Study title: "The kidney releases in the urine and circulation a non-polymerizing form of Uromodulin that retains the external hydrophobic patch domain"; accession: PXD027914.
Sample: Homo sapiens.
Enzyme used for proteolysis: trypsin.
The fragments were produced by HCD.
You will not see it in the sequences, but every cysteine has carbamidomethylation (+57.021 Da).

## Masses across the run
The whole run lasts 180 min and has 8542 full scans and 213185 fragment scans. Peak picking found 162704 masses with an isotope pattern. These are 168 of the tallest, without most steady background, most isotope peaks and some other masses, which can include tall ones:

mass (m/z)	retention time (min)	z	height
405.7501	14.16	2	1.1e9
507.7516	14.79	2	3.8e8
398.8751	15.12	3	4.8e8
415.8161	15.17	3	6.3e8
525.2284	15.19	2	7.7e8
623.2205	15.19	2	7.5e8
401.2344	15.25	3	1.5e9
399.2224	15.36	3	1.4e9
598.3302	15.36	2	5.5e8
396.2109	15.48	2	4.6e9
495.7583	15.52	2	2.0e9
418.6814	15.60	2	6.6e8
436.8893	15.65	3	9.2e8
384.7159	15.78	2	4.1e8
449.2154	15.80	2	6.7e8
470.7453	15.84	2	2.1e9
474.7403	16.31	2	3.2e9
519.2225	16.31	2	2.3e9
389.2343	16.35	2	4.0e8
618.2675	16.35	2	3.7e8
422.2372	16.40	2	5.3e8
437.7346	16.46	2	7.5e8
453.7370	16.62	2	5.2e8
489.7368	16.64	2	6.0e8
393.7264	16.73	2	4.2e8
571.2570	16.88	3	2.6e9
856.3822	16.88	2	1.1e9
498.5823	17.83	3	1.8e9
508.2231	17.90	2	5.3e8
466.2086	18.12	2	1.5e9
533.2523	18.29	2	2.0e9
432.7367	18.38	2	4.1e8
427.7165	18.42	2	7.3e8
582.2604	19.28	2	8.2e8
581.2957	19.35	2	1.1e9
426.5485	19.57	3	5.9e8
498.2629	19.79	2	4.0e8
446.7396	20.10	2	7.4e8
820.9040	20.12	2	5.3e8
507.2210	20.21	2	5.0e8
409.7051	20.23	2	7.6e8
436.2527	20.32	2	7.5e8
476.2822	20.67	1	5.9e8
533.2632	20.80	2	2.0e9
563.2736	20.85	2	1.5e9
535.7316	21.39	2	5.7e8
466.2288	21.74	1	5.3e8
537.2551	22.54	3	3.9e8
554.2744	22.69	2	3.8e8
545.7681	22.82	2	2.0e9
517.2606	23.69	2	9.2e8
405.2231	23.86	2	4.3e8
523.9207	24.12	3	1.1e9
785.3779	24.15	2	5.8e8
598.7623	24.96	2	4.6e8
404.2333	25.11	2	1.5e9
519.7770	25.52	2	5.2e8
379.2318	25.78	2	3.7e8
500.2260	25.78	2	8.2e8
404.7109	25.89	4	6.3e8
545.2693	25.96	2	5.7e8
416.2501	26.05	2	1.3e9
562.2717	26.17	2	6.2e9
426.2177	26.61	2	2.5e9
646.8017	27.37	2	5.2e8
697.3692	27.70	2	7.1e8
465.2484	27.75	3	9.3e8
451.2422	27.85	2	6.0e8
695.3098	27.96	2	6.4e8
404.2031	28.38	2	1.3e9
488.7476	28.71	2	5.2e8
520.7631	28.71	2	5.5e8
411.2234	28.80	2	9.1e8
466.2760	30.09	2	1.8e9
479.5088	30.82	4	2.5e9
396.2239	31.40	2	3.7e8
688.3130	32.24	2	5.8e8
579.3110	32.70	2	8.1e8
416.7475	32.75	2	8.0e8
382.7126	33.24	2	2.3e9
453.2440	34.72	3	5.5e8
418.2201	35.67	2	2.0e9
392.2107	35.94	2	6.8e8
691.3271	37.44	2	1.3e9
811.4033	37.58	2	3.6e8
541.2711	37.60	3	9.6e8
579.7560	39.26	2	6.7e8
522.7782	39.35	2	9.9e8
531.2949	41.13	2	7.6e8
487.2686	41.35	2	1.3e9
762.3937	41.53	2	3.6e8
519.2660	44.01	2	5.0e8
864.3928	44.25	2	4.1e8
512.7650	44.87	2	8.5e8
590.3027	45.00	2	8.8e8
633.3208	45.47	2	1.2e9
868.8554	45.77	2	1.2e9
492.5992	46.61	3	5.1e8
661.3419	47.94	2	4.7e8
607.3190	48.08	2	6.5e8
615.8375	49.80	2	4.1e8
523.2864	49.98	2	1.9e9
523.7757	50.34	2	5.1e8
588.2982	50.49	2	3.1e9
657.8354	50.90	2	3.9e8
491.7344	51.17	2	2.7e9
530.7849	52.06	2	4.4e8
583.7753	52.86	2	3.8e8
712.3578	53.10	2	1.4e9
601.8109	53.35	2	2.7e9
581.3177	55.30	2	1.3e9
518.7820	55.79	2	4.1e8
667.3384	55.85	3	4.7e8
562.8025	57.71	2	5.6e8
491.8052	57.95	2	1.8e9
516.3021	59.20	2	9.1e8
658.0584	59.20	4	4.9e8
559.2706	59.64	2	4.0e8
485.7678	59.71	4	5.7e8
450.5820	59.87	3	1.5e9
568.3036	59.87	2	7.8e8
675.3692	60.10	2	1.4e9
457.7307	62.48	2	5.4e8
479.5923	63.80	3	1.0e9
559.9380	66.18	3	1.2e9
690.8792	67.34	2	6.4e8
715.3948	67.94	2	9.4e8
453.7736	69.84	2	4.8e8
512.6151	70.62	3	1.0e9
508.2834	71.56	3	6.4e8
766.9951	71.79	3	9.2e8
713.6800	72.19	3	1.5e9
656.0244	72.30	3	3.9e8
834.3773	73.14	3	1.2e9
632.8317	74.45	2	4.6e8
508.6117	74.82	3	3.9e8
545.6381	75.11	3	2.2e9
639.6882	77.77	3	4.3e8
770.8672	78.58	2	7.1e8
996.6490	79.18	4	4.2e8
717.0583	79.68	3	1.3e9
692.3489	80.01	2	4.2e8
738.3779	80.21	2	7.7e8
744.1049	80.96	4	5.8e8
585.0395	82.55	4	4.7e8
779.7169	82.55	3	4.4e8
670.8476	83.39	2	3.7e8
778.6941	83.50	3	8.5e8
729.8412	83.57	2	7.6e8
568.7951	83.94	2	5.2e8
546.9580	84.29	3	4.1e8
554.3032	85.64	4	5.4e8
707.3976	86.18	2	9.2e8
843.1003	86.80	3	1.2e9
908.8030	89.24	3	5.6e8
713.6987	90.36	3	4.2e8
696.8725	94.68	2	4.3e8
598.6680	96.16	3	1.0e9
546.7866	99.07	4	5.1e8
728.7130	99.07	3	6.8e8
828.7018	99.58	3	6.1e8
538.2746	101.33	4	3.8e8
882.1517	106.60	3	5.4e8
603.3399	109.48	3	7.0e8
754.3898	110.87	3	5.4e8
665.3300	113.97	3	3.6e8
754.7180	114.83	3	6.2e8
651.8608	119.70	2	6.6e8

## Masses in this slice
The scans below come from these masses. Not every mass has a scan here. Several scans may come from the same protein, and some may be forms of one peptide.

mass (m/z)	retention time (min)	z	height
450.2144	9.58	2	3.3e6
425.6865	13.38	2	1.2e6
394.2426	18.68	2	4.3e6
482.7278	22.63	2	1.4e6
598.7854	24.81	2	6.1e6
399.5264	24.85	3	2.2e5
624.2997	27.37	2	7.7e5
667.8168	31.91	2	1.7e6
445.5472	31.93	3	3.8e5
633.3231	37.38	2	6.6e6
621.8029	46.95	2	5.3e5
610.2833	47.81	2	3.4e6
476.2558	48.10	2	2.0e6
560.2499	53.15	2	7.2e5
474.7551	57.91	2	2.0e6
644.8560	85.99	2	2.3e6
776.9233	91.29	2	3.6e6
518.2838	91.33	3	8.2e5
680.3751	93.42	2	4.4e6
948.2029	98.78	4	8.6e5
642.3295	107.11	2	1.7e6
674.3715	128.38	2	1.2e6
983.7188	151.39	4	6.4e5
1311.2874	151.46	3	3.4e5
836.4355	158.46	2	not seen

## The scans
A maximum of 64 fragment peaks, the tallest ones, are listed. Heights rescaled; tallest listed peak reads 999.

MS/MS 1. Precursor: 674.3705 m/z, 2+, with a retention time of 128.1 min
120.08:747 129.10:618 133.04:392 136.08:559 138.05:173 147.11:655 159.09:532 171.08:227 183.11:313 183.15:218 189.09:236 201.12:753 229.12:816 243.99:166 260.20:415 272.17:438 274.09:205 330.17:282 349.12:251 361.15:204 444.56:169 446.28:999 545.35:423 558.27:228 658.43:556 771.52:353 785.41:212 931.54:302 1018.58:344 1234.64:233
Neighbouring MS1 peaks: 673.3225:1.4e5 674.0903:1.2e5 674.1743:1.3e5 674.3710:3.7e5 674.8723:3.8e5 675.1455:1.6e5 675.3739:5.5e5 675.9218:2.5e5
Assignment: LDTSCILVWLK (99%)
From: Argininosuccinate synthase (ASS1, P00966)
Ion assignments:
| m/z | ion |
|---|---|
| 446.28 | y3 |
| 229.12 | b2 |
| 201.12 | a2 |
| 147.11 | y1 |
| 129.10 | y1-H2O |
| 658.43 | y5 |
| 159.09 | imm W |
| 545.35 | y4 |
| 260.20 | y2 |
| 133.04 | imm C(cam) |
| 771.52 | y6 |
| 1018.58 | y8 |
| 931.54 | y7 |
| 330.17 | b3 |
| 349.12 | int(TSC) |
| 189.09 | int(TS) |
| 1234.64 | y10 |
| 171.08 | int(TS-H2O) |
| 361.15 | int(SCI) |

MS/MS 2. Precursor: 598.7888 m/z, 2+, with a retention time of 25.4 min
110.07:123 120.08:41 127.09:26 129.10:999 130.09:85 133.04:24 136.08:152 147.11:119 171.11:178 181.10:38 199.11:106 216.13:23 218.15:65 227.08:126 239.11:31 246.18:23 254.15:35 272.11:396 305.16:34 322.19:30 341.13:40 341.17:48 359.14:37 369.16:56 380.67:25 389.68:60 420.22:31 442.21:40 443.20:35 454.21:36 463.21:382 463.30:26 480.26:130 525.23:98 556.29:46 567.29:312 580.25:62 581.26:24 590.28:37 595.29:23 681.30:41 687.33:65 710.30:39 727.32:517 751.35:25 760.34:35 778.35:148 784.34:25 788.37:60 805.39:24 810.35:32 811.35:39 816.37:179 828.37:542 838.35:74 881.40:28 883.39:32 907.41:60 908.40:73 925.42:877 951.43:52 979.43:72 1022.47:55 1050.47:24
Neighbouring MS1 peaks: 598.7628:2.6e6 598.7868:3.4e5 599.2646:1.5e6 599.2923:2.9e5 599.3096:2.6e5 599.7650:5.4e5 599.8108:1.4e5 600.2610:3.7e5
Assignment: GRNDLMEYAK (90%)
From: Argininosuccinate synthase (ASS1, P00966)
Ion assignments:
| m/z | ion |
|---|---|
| 129.10 | y1-H2O |
| 816.37 | b7 |
| 136.08 | imm Y |
| 147.11 | y1 |
| 130.09 | y1-NH3 |
| 979.43 | b8 |
| 687.33 | b6 |
| 218.15 | y2 |
| 1022.47 | a9 |
| 951.43 | a8 |
| 556.29 | b5 |
| 590.28 | parent-NH3++ |
| 443.20 | b4 |
| 1050.47 | b9 |

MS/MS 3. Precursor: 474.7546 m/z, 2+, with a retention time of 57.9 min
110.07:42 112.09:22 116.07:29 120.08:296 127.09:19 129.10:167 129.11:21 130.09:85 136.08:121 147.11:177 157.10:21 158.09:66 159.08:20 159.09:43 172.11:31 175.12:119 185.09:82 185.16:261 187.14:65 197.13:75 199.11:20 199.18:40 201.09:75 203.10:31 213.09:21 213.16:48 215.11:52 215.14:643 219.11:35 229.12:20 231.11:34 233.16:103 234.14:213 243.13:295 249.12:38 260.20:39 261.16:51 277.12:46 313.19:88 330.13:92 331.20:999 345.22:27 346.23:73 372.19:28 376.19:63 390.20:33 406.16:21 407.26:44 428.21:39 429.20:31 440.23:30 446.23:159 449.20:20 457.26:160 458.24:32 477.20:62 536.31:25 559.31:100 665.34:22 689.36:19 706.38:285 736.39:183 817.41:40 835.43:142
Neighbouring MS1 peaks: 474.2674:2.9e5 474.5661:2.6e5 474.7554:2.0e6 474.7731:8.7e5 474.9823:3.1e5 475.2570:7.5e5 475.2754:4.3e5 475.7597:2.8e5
Assignment: LEFLDPSK (99%)
From: Lysosomal phospholipase A and acyltransferase (PLA2G15, Q8NCC3)
Ion assignments:
| m/z | ion |
|---|---|
| 331.20 | y3 |
| 215.14 | a2 |
| 120.08 | imm F |
| 243.13 | b2 |
| 706.38 | y6 |
| 234.14 | y2 |
| 147.11 | y1 |
| 129.10 | y1-H2O |
| 446.23 | y4 |
| 233.16 | int(FL-CO) |
| 559.31 | y5 |
| 313.19 | y3-H2O |
| 130.09 | y1-NH3 |
| 185.09 | int(PS) |
| 376.19 | int(FLD) |
| 261.16 | int(FL) |
| 277.12 | int(EF) |
| 817.41 | y7-H2O |
| 428.21 | y4-H2O |
| 249.12 | int(EF-CO) |
| 390.20 | b3 |
| 429.20 | y4-NH3 |
| 372.19 | b3-H2O |
| 213.09 | int(DP) |
| 157.10 | int(PS-CO) |
| 229.12 | int(LD) |

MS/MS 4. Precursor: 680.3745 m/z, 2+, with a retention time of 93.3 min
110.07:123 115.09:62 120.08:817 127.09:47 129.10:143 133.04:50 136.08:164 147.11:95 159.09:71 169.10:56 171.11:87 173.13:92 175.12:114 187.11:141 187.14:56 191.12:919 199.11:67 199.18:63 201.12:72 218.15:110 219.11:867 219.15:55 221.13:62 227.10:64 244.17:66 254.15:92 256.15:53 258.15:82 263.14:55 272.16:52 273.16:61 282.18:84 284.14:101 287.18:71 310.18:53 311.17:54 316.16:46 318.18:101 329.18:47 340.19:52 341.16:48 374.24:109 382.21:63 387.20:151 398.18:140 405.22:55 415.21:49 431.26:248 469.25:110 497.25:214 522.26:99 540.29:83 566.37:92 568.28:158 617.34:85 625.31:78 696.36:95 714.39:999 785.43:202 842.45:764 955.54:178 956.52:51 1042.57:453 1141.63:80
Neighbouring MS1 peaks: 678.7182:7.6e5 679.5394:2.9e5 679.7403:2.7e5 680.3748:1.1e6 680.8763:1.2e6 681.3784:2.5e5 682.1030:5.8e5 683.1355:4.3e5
Assignment: AFVSLGAPWGGVAK (99%)
From: Lysosomal phospholipase A and acyltransferase (PLA2G15, Q8NCC3)
Ion assignments:
| m/z | ion |
|---|---|
| 714.39 | y7 |
| 191.12 | a2 |
| 219.11 | b2 |
| 120.08 | imm F |
| 842.45 | y9 |
| 1042.57 | y11 |
| 431.26 | y5 |
| 497.25 | int(PWGGV) |
| 785.43 | y8 |
| 955.54 | y10 |
| 387.20 | b4-H2O |
| 129.10 | y1-H2O |
| 187.11 | int(VS) |
| 398.18 | int(PWGG) |
| 218.15 | y2 |
| 374.24 | y4 |
| 318.18 | b3 |
| 284.14 | int(PW) |
| 147.11 | y1 |
| 171.11 | int(LG) |
| 617.34 | y6 |
| 258.15 | int(SLG) |
| 1141.63 | y12 |
| 201.12 | y2-NH3 |
| 159.09 | imm W |
| 169.10 | int(AP) |
| 405.22 | b4 |
| 256.15 | int(PW-CO) |
| 341.16 | int(PWG) |
| 329.18 | int(SLGA) |

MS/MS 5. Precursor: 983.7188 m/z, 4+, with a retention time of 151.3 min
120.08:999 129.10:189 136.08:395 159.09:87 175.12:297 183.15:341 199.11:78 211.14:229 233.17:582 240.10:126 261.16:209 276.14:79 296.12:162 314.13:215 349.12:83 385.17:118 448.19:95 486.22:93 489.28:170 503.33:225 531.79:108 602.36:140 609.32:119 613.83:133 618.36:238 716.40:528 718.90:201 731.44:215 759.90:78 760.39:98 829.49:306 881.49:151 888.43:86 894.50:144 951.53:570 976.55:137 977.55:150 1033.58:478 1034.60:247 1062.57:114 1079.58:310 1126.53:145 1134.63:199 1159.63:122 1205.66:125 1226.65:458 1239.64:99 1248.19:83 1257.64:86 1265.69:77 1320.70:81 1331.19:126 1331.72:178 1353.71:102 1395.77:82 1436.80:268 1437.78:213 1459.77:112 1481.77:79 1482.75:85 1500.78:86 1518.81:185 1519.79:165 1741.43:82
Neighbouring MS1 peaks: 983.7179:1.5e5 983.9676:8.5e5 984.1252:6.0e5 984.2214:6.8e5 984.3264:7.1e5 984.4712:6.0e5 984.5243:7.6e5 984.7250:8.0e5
Assignment: ESPLSLYNEELVSM[Oxidation]NVQGDYEPTDATGFININSLR (90%)
From: Argininosuccinate synthase (ASS1, P00966)
Ion assignments:
| m/z | ion |
|---|---|
| 120.08 | imm F |
| 716.40 | y6 |
| 1033.58 | y9 |
| 136.08 | imm Y |
| 829.49 | y7 |
| 175.12 | y1 |
| 314.13 | b3 |
| 1134.63 | y10 |
| 1518.81 | y14 |
| 489.28 | y4 |
| 296.12 | b3-H2O |
| 977.55 | y8 iso1 |
| 602.36 | y5 |
| 976.55 | y8 |
| 1205.66 | y11 |
| 609.32 | b6-H2O |
| 385.17 | int(PTDA) |
| 448.19 | int(VSM[Oxidation]N) |
| 486.22 | int(NEEL) |
| 1500.78 | y14-H2O |
| 349.12 | int(SM[Oxidation]N) |
| 1320.70 | y12 |
| 759.90 | y14++ |

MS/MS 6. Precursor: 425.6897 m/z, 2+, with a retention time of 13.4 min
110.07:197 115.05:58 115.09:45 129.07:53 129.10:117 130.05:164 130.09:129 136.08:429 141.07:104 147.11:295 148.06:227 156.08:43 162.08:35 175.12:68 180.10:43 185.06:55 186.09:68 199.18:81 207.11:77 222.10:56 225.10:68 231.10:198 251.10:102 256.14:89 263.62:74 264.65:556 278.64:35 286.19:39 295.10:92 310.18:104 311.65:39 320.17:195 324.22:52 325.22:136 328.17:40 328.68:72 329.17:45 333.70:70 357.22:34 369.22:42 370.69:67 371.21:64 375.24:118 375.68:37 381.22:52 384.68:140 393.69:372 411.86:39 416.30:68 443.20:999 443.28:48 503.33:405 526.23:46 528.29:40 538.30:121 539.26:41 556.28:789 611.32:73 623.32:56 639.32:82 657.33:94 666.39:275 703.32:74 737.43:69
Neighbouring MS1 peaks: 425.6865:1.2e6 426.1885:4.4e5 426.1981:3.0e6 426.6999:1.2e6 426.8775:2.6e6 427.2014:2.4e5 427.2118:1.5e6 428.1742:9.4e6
Assignment: GRNDLM[Oxidation]E (85%)
From: Argininosuccinate synthase (ASS1, P00966)
Ion assignments:
| m/z | ion |
|---|---|
| 443.20 | b4 |
| 556.28 | b5 |
| 393.69 | parent-CH4SO++ |
| 148.06 | y1 |
| 231.10 | y2-CH4SO |
| 130.05 | y1-H2O |
| 295.10 | y2 |
| 639.32 | b6-CH4SO |
| 703.32 | b6 |
| 222.10 | b4++ |
| 539.26 | b5-NH3 |
| 528.29 | a5 |
| 328.17 | b3 |
| 278.64 | b5++ |

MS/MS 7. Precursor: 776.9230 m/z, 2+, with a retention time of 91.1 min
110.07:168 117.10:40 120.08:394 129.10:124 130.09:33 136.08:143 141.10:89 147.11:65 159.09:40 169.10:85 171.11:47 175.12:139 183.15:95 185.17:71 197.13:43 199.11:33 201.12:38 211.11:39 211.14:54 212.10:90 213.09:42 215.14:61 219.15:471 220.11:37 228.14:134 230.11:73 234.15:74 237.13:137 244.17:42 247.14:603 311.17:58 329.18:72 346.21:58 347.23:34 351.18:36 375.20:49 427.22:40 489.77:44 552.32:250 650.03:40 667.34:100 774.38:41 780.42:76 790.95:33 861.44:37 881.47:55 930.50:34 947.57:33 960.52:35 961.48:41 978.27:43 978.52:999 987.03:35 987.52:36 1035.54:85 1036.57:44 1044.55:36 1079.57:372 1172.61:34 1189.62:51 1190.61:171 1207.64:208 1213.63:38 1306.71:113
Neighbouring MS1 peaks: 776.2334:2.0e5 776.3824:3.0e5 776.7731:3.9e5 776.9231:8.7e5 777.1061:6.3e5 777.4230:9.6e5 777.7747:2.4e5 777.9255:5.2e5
Assignment: VFVQTPTIN[Deamidated]YTLR (99%)
From: Lysosomal phospholipase A and acyltransferase (PLA2G15, Q8NCC3)
Ion assignments:
| m/z | ion |
|---|---|
| 978.52 | y8 |
| 247.14 | b2 |
| 219.15 | a2 |
| 120.08 | imm F |
| 1079.57 | y9 |
| 552.32 | y4 |
| 1207.64 | y10 |
| 1190.61 | y10-NH3 |
| 136.08 | imm Y |
| 175.12 | y1 |
| 228.14 | int(VQ) |
| 1306.71 | y11 |
| 667.34 | y5 |
| 212.10 | int(QT-H2O) |
| 780.42 | y6 |
| 230.11 | int(QT) |
| 329.18 | int(VQT) |
| 215.14 | int(TI) |
| 346.21 | b3 |
| 311.17 | int(VQT-H2O) |
| 881.47 | y7 |
| 1189.62 | y10-H2O |
| 375.20 | int(FVQ) |
| 171.11 | int(TP-CO) |
| 489.77 | y8++ |
| 197.13 | int(TI-H2O) |
| 427.22 | int(PTIN[Deamidated]) |
| 960.52 | y8-H2O |
| 199.11 | int(TP) |

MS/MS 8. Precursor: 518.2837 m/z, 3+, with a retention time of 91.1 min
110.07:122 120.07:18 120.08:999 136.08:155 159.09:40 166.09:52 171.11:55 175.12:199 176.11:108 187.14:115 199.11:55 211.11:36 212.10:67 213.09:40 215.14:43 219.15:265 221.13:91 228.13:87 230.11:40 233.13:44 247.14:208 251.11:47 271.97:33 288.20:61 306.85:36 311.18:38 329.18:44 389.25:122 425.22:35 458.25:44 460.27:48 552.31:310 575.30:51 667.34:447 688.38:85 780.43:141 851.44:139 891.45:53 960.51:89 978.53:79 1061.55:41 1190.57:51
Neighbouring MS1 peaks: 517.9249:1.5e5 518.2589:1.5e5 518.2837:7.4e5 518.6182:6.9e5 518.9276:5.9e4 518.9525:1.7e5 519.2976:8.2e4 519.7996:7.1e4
Same neutral mass as scan 7, at another charge and at about the same time. The peaks in common include scan 7's b2, y1, y4, y5, y6 and y8.
Assignment: VFVQTPTIN[Deamidated]YTLR (99%)
From: Lysosomal phospholipase A and acyltransferase (PLA2G15, Q8NCC3)
Ion assignments:
| m/z | ion |
|---|---|
| 120.08 | imm F |
| 667.34 | y5 |
| 552.31 | y4 |
| 219.15 | a2 |
| 247.14 | b2 |
| 175.12 | y1 |
| 136.08 | imm Y |
| 780.43 | y6 |
| 389.25 | y3 |
| 187.14 | int(TI-CO) |
| 960.51 | y8-H2O |
| 228.13 | int(VQ) |
| 978.53 | y8 |
| 212.10 | int(QT-H2O) |
| 288.20 | y2 |
| 171.11 | int(TP-CO) |
| 199.11 | int(TP) |
| 329.18 | int(VQT) |
| 215.14 | int(TI) |
| 230.11 | int(QT) |

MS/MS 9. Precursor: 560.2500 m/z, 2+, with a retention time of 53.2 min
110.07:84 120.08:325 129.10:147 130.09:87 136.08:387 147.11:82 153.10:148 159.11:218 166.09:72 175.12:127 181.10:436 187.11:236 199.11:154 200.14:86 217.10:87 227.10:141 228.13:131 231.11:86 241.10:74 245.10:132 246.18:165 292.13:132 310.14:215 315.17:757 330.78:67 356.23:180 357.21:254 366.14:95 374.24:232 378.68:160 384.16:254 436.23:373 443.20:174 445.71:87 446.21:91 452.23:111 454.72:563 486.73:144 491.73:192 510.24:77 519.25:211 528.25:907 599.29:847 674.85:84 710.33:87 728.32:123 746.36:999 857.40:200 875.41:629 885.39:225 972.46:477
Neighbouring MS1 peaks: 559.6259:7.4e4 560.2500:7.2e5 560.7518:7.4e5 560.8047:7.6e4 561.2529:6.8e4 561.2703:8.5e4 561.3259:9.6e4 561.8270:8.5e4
Assignment: M[Oxidation]PEFYNRF (99%)
From: Argininosuccinate synthase (ASS1, P00966)
Ion assignments:
| m/z | ion |
|---|---|
| 746.36 | y5 |
| 528.25 | parent-CH4SO++ |
| 599.29 | y4 |
| 875.41 | y6 |
| 972.46 | y7 |
| 181.10 | b2-CH4SO |
| 136.08 | imm Y |
| 436.23 | y3 |
| 120.08 | imm F |
| 310.14 | b3-CH4SO |
| 857.40 | y6-H2O |
| 486.73 | y7++ |
| 245.10 | b2 |
| 217.10 | a2 |
| 166.09 | y1 |

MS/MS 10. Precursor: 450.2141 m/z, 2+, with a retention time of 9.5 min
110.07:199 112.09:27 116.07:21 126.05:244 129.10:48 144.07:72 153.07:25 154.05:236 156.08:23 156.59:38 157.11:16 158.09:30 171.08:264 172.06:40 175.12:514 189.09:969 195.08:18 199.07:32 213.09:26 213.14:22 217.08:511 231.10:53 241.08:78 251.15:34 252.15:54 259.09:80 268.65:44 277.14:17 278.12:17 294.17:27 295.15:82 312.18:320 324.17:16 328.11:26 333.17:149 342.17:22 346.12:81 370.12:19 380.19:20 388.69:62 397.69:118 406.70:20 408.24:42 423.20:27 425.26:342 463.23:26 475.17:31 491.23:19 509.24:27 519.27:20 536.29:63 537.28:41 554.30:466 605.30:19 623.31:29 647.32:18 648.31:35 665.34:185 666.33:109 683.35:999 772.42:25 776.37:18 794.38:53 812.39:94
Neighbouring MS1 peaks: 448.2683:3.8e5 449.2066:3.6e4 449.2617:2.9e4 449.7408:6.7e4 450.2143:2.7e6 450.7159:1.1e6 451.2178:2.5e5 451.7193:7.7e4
Assignment: SEEELHR (99%)
From: Membrane-spanning 4-domains subfamily A member 14 (MS4A14, Q96JA4)
Ion assignments:
| m/z | ion |
|---|---|
| 683.35 | y5 |
| 189.09 | a2 |
| 175.12 | y1 |
| 217.08 | b2 |
| 554.30 | y4 |
| 425.26 | y3 |
| 312.18 | y2 |
| 110.07 | imm H |
| 665.34 | y5-H2O |
| 333.17 | y5-H2O++ |
| 397.69 | y6-H2O++ |
| 812.39 | y6 |
| 295.15 | y2-NH3 |
| 346.12 | b3 |
| 259.09 | int(EE) |
| 241.08 | int(EE-H2O) |
| 536.29 | y4-H2O |
| 794.38 | y6-H2O |
| 231.10 | int(EE-CO) |
| 268.65 | y4-H2O++ |
| 408.24 | y3-NH3 |
| 251.15 | int(LH) |
| 199.07 | b2-H2O |
| 475.17 | b4 |
| 158.09 | y1-NH3 |
| 509.24 | int(EELH) |
| 294.17 | y2-H2O |
| 112.09 | imm R-NH3 |
| 328.11 | b3-H2O |
| 380.19 | int(ELH) |
| 406.70 | y6++ |
| 157.11 | y1-H2O |

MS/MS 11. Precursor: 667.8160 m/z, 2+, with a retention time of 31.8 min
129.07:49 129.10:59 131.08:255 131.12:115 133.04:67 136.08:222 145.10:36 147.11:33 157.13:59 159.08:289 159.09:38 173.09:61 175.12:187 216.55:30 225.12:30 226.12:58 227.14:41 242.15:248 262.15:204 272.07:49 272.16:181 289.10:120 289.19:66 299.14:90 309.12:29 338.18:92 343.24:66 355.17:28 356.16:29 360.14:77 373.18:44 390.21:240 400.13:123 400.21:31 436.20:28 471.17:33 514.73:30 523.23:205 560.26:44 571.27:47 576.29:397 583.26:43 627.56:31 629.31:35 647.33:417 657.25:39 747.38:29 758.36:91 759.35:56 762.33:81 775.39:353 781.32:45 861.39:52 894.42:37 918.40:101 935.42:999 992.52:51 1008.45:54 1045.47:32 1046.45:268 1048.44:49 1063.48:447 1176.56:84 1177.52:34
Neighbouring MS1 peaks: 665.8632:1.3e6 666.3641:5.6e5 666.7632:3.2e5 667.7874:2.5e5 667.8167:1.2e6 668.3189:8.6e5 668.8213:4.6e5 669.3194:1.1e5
Assignment: SALQCQAWQSR (99%)
From: Lysosomal phospholipase A and acyltransferase (PLA2G15, Q8NCC3)
Ion assignments:
| m/z | ion |
|---|---|
| 935.42 | y7 |
| 1063.48 | y8 |
| 647.33 | y5 |
| 576.29 | y4 |
| 775.39 | y6 |
| 159.08 | b2 |
| 1046.45 | y8-NH3 |
| 131.08 | a2 |
| 242.15 | int(LQ) |
| 390.21 | y3 |
| 523.23 | y8-H2O++ |
| 262.15 | y2 |
| 175.12 | y1 |
| 272.16 | b3 |
| 289.10 | int(QC) |
| 918.40 | y7-NH3 |
| 758.36 | y6-NH3 |
| 1176.56 | y9 |
| 360.14 | int(CQA) |
| 133.04 | imm C(cam) |
| 759.35 | b7 |
| 560.26 | b5 |
| 373.18 | y3-NH3 |
| 159.09 | imm W |
| 629.31 | y5-H2O |
| 1045.47 | y8-H2O |

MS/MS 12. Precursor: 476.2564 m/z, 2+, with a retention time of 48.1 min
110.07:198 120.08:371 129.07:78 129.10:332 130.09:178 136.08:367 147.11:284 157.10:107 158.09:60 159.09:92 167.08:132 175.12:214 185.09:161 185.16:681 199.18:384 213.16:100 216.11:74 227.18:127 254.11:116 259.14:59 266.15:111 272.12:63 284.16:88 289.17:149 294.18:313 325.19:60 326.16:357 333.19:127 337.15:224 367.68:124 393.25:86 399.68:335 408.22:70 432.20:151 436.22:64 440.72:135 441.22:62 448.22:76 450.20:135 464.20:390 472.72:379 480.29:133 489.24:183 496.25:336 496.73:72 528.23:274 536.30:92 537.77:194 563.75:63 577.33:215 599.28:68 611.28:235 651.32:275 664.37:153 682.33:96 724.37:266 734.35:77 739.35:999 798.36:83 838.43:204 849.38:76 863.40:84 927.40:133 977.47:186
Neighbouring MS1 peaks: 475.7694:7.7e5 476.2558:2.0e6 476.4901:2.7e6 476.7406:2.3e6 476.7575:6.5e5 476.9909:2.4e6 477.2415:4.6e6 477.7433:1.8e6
Assignment: LVGWGYTR (99%)
From: Lysosomal phospholipase A and acyltransferase (PLA2G15, Q8NCC3)
Ion assignments:
| m/z | ion |
|---|---|
| 739.35 | y6 |
| 185.16 | a2 |
| 136.08 | imm Y |
| 496.25 | y4 |
| 175.12 | y1 |
| 838.43 | y7 |
| 213.16 | b2 |
| 682.33 | y5 |
| 159.09 | imm W |
| 158.09 | y1-NH3 |
| 259.14 | y2-NH3 |

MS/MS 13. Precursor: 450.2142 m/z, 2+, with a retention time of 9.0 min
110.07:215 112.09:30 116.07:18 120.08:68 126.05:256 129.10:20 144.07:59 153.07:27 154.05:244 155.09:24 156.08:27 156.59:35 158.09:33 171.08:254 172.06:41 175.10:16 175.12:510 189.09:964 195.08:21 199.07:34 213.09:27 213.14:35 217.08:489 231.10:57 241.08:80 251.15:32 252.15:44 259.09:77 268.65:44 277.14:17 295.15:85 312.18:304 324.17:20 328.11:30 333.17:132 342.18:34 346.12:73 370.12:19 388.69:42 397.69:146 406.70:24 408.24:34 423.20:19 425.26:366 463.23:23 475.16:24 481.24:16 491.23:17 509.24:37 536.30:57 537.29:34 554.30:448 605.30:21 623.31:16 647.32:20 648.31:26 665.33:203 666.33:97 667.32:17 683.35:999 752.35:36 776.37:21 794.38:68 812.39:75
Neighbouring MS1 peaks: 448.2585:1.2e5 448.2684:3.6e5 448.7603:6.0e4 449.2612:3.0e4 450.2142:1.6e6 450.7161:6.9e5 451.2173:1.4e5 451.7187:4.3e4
Same precursor as scan 10. Recurring here: that scan's b4, y1, y2, y3, y4, y5, y6 and y6++.
Assignment: SEEELHR (99%)
From: Membrane-spanning 4-domains subfamily A member 14 (MS4A14, Q96JA4)
Ion assignments:
| m/z | ion |
|---|---|
| 683.35 | y5 |
| 189.09 | a2 |
| 175.12 | y1 |
| 217.08 | b2 |
| 554.30 | y4 |
| 425.26 | y3 |
| 312.18 | y2 |
| 110.07 | imm H |
| 665.33 | y5-H2O |
| 397.69 | y6-H2O++ |
| 333.17 | y5-H2O++ |
| 295.15 | y2-NH3 |
| 241.08 | int(EE-H2O) |
| 259.09 | int(EE) |
| 812.39 | y6 |
| 346.12 | b3 |
| 794.38 | y6-H2O |
| 536.30 | y4-H2O |
| 231.10 | int(EE-CO) |
| 268.65 | y4-H2O++ |
| 509.24 | int(EELH) |
| 408.24 | y3-NH3 |
| 199.07 | b2-H2O |
| 342.18 | y5++ |
| 158.09 | y1-NH3 |
| 251.15 | int(LH) |
| 112.09 | imm R-NH3 |
| 328.11 | b3-H2O |
| 475.16 | b4 |
| 406.70 | y6++ |

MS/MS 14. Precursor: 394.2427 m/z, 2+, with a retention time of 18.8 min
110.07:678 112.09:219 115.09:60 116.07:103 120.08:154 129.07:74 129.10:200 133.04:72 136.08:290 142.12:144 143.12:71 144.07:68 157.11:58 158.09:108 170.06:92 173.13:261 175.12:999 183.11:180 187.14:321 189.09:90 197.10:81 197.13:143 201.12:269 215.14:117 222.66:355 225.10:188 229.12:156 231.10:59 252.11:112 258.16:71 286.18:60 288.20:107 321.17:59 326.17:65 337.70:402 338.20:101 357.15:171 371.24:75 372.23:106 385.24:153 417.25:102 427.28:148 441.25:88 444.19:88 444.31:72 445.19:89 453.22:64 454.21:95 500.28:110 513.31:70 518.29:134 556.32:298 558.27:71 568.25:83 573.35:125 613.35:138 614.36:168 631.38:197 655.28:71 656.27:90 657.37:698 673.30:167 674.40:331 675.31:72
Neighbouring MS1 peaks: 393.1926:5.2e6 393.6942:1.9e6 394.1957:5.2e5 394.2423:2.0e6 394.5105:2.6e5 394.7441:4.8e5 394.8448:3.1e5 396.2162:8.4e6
Assignment: LRTAAQK (50%); TLAAQKR (15%)
More than one sequence is compatible with the scan.
From: Talin-1 (TLN1, Q9Y490), if the peptide is right
Ion assignments (best match):
| m/z | ion |
|---|---|
| 657.37 | y6-NH3 |
| 337.70 | y6++ |
| 674.40 | y6 |
| 112.09 | imm R-NH3 |
| 129.10 | y1-H2O |
| 385.24 | parent-H2O++ |
| 518.29 | y5 |
| 500.28 | y5-H2O |
| 417.25 | y4 |
| 371.24 | b3 |
| 513.31 | b5 |

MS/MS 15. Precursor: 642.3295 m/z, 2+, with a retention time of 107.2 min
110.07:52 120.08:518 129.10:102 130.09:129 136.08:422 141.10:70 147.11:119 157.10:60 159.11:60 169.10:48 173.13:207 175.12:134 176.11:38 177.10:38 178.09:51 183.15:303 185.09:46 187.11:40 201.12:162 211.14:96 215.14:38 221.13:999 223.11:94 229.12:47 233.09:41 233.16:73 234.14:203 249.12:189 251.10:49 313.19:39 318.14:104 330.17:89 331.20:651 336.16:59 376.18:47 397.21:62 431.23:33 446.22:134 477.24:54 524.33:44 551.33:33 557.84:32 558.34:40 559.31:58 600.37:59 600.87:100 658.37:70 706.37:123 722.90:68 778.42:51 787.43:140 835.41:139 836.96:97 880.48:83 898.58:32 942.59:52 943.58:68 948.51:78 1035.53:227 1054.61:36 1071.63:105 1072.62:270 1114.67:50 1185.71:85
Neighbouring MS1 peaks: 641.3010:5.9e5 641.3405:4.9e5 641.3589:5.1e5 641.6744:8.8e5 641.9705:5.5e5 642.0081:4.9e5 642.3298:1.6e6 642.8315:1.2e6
Compared with scan 3, the neutral mass is about 335.15 Da heavier. The peaks in common include scan 3's y1, y2, y3, y4, y5 and y6.
Assignment: TFSLEFLDPSK (99%)
From: Lysosomal phospholipase A and acyltransferase (PLA2G15, Q8NCC3)
Ion assignments:
| m/z | ion |
|---|---|
| 221.13 | a2 |
| 331.20 | y3 |
| 120.08 | imm F |
| 1035.53 | y9 |
| 173.13 | int(SL-CO) |
| 234.14 | y2 |
| 249.12 | b2 |
| 201.12 | int(SL) |
| 835.41 | y7 |
| 446.22 | y4 |
| 130.09 | y1-NH3 |
| 706.37 | y6 |
| 147.11 | y1 |
| 318.14 | b3-H2O |
| 129.10 | y1-H2O |
| 330.17 | int(SLE) |
| 948.51 | y8 |
| 157.10 | int(PS-CO) |
| 336.16 | b3 |
| 559.31 | y5 |
| 477.24 | int(FSLE) |
| 229.12 | int(LD) |
| 376.18 | int(FLD) |
| 185.09 | int(PS) |
| 313.19 | y3-H2O |
| 431.23 | b4-H2O |

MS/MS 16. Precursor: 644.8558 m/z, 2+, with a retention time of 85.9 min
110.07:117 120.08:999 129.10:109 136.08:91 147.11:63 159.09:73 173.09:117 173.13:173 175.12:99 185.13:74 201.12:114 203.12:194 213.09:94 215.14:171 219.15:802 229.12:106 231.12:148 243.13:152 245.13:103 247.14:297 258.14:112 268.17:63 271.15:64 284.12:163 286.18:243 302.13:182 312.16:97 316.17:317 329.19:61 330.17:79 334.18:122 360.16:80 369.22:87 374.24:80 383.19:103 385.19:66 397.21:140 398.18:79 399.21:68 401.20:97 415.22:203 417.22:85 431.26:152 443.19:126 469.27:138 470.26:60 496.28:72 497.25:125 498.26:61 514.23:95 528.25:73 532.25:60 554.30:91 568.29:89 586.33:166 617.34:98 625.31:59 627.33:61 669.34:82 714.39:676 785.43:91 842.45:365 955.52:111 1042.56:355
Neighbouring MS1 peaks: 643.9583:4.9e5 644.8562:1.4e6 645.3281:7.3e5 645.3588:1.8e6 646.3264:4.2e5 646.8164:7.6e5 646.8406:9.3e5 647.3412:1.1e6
Relative to scan 4, the neutral mass is about 71.04 Da lighter. Shared peaks include scan 4's y1, y4, y5, y6, y7, y8, y9 and y11. Moved by the same mass: that scan's b3 to 247.14 (b2 here), b4 to 334.18 (b3 here).
Assignment: FVSLGAPWGGVAK (99%)
From: Lysosomal phospholipase A and acyltransferase (PLA2G15, Q8NCC3)
Ion assignments:
| m/z | ion |
|---|---|
| 120.08 | imm F |
| 219.15 | a2 |
| 714.39 | y7 |
| 842.45 | y9 |
| 1042.56 | y11 |
| 316.17 | b3-H2O |
| 247.14 | b2 |
| 431.26 | y5 |
| 497.25 | int(PWGGV) |
| 334.18 | b3 |
| 201.12 | y2-NH3 |
| 258.14 | int(SLG) |
| 129.10 | y1-H2O |
| 617.34 | y6 |
| 785.43 | y8 |
| 568.29 | int(PWGGVA) |
| 374.24 | y4 |
| 398.18 | int(PWGG) |
| 159.09 | imm W |
| 147.11 | y1 |

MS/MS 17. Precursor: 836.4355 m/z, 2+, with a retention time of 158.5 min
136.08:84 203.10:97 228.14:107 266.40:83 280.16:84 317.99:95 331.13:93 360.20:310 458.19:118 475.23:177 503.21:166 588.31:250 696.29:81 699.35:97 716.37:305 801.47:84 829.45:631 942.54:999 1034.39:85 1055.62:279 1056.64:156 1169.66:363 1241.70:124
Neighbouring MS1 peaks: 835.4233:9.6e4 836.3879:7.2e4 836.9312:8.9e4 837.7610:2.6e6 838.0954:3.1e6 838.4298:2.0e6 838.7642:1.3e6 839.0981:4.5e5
Assignment: NRCADLTAVDPVRGK (45%)
From: Photoreceptor ankyrin repeat protein (ANKRD33, Q7Z3H0), if the peptide is right
Ion assignments:
| m/z | ion |
|---|---|
| 942.54 | y9 |
| 1055.62 | y10 |
| 1241.70 | y12 |

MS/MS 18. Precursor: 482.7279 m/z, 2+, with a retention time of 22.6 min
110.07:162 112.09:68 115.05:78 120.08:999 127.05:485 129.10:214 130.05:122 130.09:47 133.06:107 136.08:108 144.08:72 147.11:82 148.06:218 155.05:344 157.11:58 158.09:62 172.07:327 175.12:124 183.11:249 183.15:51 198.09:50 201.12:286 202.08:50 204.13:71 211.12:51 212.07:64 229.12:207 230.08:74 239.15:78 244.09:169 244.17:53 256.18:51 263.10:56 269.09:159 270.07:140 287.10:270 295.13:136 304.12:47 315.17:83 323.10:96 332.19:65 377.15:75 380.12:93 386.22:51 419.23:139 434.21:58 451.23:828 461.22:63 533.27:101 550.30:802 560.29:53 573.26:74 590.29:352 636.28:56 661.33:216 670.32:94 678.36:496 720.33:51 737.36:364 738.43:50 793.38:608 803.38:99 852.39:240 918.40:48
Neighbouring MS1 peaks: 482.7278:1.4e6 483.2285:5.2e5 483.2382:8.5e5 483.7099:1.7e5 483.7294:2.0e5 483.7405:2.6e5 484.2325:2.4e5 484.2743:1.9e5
Assignment: GNDQVRFE (99%)
From: Argininosuccinate synthase (ASS1, P00966)
Ion assignments:
| m/z | ion |
|---|---|
| 120.08 | imm F |
| 451.23 | y3 |
| 550.30 | y4 |
| 793.38 | y6 |
| 678.36 | y5 |
| 155.05 | b2-NH3 |
| 172.07 | b2 |
| 287.10 | b3 |
| 148.06 | y1 |
| 661.33 | y5-NH3 |
| 244.09 | int(DQ) |
| 269.09 | b3-H2O |
| 270.07 | b3-NH3 |
| 295.13 | y2 |
| 130.05 | y1-H2O |
| 533.27 | y4-NH3 |
| 670.32 | b6 |
| 230.08 | int(ND) |
| 144.08 | a2 |
| 112.09 | imm R-NH3 |
| 434.21 | y3-NH3 |
| 256.18 | int(VR) |
| 202.08 | int(ND-CO) |

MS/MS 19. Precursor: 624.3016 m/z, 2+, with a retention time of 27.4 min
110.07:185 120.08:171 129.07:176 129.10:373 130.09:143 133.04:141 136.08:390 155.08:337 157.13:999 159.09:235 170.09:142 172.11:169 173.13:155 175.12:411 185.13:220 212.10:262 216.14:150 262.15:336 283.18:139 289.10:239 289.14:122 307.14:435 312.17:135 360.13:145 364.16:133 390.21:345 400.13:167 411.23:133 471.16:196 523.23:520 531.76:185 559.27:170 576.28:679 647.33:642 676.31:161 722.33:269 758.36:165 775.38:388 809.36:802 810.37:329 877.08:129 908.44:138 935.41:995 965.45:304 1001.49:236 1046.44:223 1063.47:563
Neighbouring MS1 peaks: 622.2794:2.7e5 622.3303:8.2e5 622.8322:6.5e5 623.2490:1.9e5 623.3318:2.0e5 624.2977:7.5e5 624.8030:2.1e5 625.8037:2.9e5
Compared with scan 11, the neutral mass is about 87.03 Da lighter. Recurring here: that scan's y1, y2, y3, y4, y5, y6, y7 and y8. Moved by the same mass: scan 11's b3 to 185.13 (b2 here).
Assignment: ALQCQAWQSR (99%)
From: Lysosomal phospholipase A and acyltransferase (PLA2G15, Q8NCC3)
Ion assignments:
| m/z | ion |
|---|---|
| 157.13 | a2 |
| 935.41 | y7 |
| 576.28 | y4 |
| 647.33 | y5 |
| 1063.47 | y8 |
| 523.23 | y8-H2O++ |
| 175.12 | y1 |
| 775.38 | y6 |
| 390.21 | y3 |
| 262.15 | y2 |
| 289.10 | int(QC) |
| 159.09 | imm W |
| 1046.44 | y8-NH3 |
| 185.13 | b2 |
| 559.27 | y4-NH3 |
| 758.36 | y6-NH3 |
| 360.13 | int(CQA) |
| 133.04 | imm C(cam) |

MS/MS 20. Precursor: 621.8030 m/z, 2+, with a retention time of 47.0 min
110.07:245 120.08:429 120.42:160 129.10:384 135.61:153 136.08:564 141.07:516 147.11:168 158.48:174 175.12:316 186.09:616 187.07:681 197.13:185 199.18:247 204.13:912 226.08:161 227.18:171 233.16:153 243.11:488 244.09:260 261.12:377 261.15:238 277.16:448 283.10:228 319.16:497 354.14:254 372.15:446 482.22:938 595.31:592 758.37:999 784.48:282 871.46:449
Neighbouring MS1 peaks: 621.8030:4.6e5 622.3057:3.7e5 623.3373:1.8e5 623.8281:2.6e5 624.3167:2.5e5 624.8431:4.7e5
Assignment: ADGQIYIYDGK (99%)
From: WD repeat-containing protein 1 (WDR1, O75083)
Ion assignments:
| m/z | ion |
|---|---|
| 758.37 | y6 |
| 482.22 | y4 |
| 204.13 | y2 |
| 187.07 | b2 |
| 186.09 | int(GQ) |
| 595.31 | y5 |
| 136.08 | imm Y |
| 319.16 | y3 |
| 871.46 | y7 |
| 277.16 | int(IY) |
| 372.15 | b4 |
| 129.10 | y1-H2O |
| 244.09 | b3 |
| 354.14 | b4-H2O |
| 147.11 | y1 |
| 226.08 | b3-H2O |

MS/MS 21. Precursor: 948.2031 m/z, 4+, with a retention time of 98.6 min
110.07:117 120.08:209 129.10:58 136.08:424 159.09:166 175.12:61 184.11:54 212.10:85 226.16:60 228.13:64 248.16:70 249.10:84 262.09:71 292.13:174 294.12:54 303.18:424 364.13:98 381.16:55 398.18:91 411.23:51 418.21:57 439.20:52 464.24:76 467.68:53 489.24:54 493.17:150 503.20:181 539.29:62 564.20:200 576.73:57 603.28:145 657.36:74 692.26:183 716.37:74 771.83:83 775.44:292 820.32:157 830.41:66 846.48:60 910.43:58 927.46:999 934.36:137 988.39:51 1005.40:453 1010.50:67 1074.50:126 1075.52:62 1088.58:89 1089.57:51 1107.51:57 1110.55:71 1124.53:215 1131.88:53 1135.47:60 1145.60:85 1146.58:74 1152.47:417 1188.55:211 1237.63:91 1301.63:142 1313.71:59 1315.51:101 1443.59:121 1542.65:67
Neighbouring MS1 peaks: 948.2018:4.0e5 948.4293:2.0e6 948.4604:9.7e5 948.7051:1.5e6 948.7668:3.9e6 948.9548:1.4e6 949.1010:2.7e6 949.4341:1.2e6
Assignment: NPWSM[Oxidation]DENLM[Oxidation]HISYEAGILENPKNQAPPGLYTK (90%)
From: Argininosuccinate synthase (ASS1, P00966)
Ion assignments:
| m/z | ion |
|---|---|
| 136.08 | imm Y |
| 775.44 | y7 |
| 159.09 | imm W |
| 110.07 | imm H |
| 398.18 | b3 |
| 1088.58 | y10 |
| 212.10 | b2 |
| 1145.60 | y21++ |
| 657.36 | y12++ |
| 248.16 | y2 |
| 539.29 | int(PKNQA) |
| 846.48 | y8 |
| 1313.71 | y12 |
| 129.10 | y1-H2O |
| 381.16 | b3-NH3 |
| 184.11 | a2 |
| 411.23 | y3 |

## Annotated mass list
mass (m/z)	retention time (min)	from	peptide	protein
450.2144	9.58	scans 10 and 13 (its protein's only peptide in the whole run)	SEEELHR	MS4A14 (rests on one peptide)
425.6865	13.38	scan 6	GRNDLM[Oxidation]E	ASS1
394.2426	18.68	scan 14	LRTAAQK (only a guess)	TLN1, if the peptide is right
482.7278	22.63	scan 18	GNDQVRFE	ASS1
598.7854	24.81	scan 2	GRNDLMEYAK	ASS1
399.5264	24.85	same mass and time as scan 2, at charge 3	GRNDLMEYAK	ASS1
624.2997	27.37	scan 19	ALQCQAWQSR	PLA2G15
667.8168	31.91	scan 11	SALQCQAWQSR	PLA2G15
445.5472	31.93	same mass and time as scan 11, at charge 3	SALQCQAWQSR	PLA2G15
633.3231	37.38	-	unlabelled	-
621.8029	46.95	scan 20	ADGQIYIYDGK	WDR1
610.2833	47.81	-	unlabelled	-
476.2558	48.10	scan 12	LVGWGYTR	PLA2G15
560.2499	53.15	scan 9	M[Oxidation]PEFYNRF	ASS1
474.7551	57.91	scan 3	LEFLDPSK	PLA2G15
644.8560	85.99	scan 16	FVSLGAPWGGVAK	PLA2G15
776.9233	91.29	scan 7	VFVQTPTIN[Deamidated]YTLR	PLA2G15
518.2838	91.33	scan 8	VFVQTPTIN[Deamidated]YTLR	PLA2G15
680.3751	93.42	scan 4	AFVSLGAPWGGVAK	PLA2G15
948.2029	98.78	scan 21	NPWSM[Oxidation]DENLM[Oxidation]HISYEAGILENPKNQAPPGLYTK	ASS1
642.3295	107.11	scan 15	TFSLEFLDPSK	PLA2G15
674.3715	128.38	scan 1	LDTSCILVWLK	ASS1
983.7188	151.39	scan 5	ESPLSLYNEELVSM[Oxidation]NVQGDYEPTDATGFININSLR	ASS1
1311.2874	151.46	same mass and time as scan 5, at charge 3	ESPLSLYNEELVSM[Oxidation]NVQGDYEPTDATGFININSLR	ASS1
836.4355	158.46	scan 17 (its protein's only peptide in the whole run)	NRCADLTAVDPVRGK (only a guess)	ANKRD33, if the peptide is right (rests on one peptide)

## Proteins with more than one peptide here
- Scans 1, 2, 5, 6, 9, 18 and 21: 7 peptides of Argininosuccinate synthase (ASS1, P00966). These scans cover residues 15-25, 122-129, 147-154, 156-165, 177-209 and 364-398 of its 412 residues.
- Scans 3, 4, 7, 8, 11, 12, 15, 16 and 19: 8 peptides of Lysosomal phospholipase A and acyltransferase (PLA2G15, Q8NCC3). These scans cover residues 121-131, 145-152, 222-235, 281-293 and 367-377 of its 412 residues.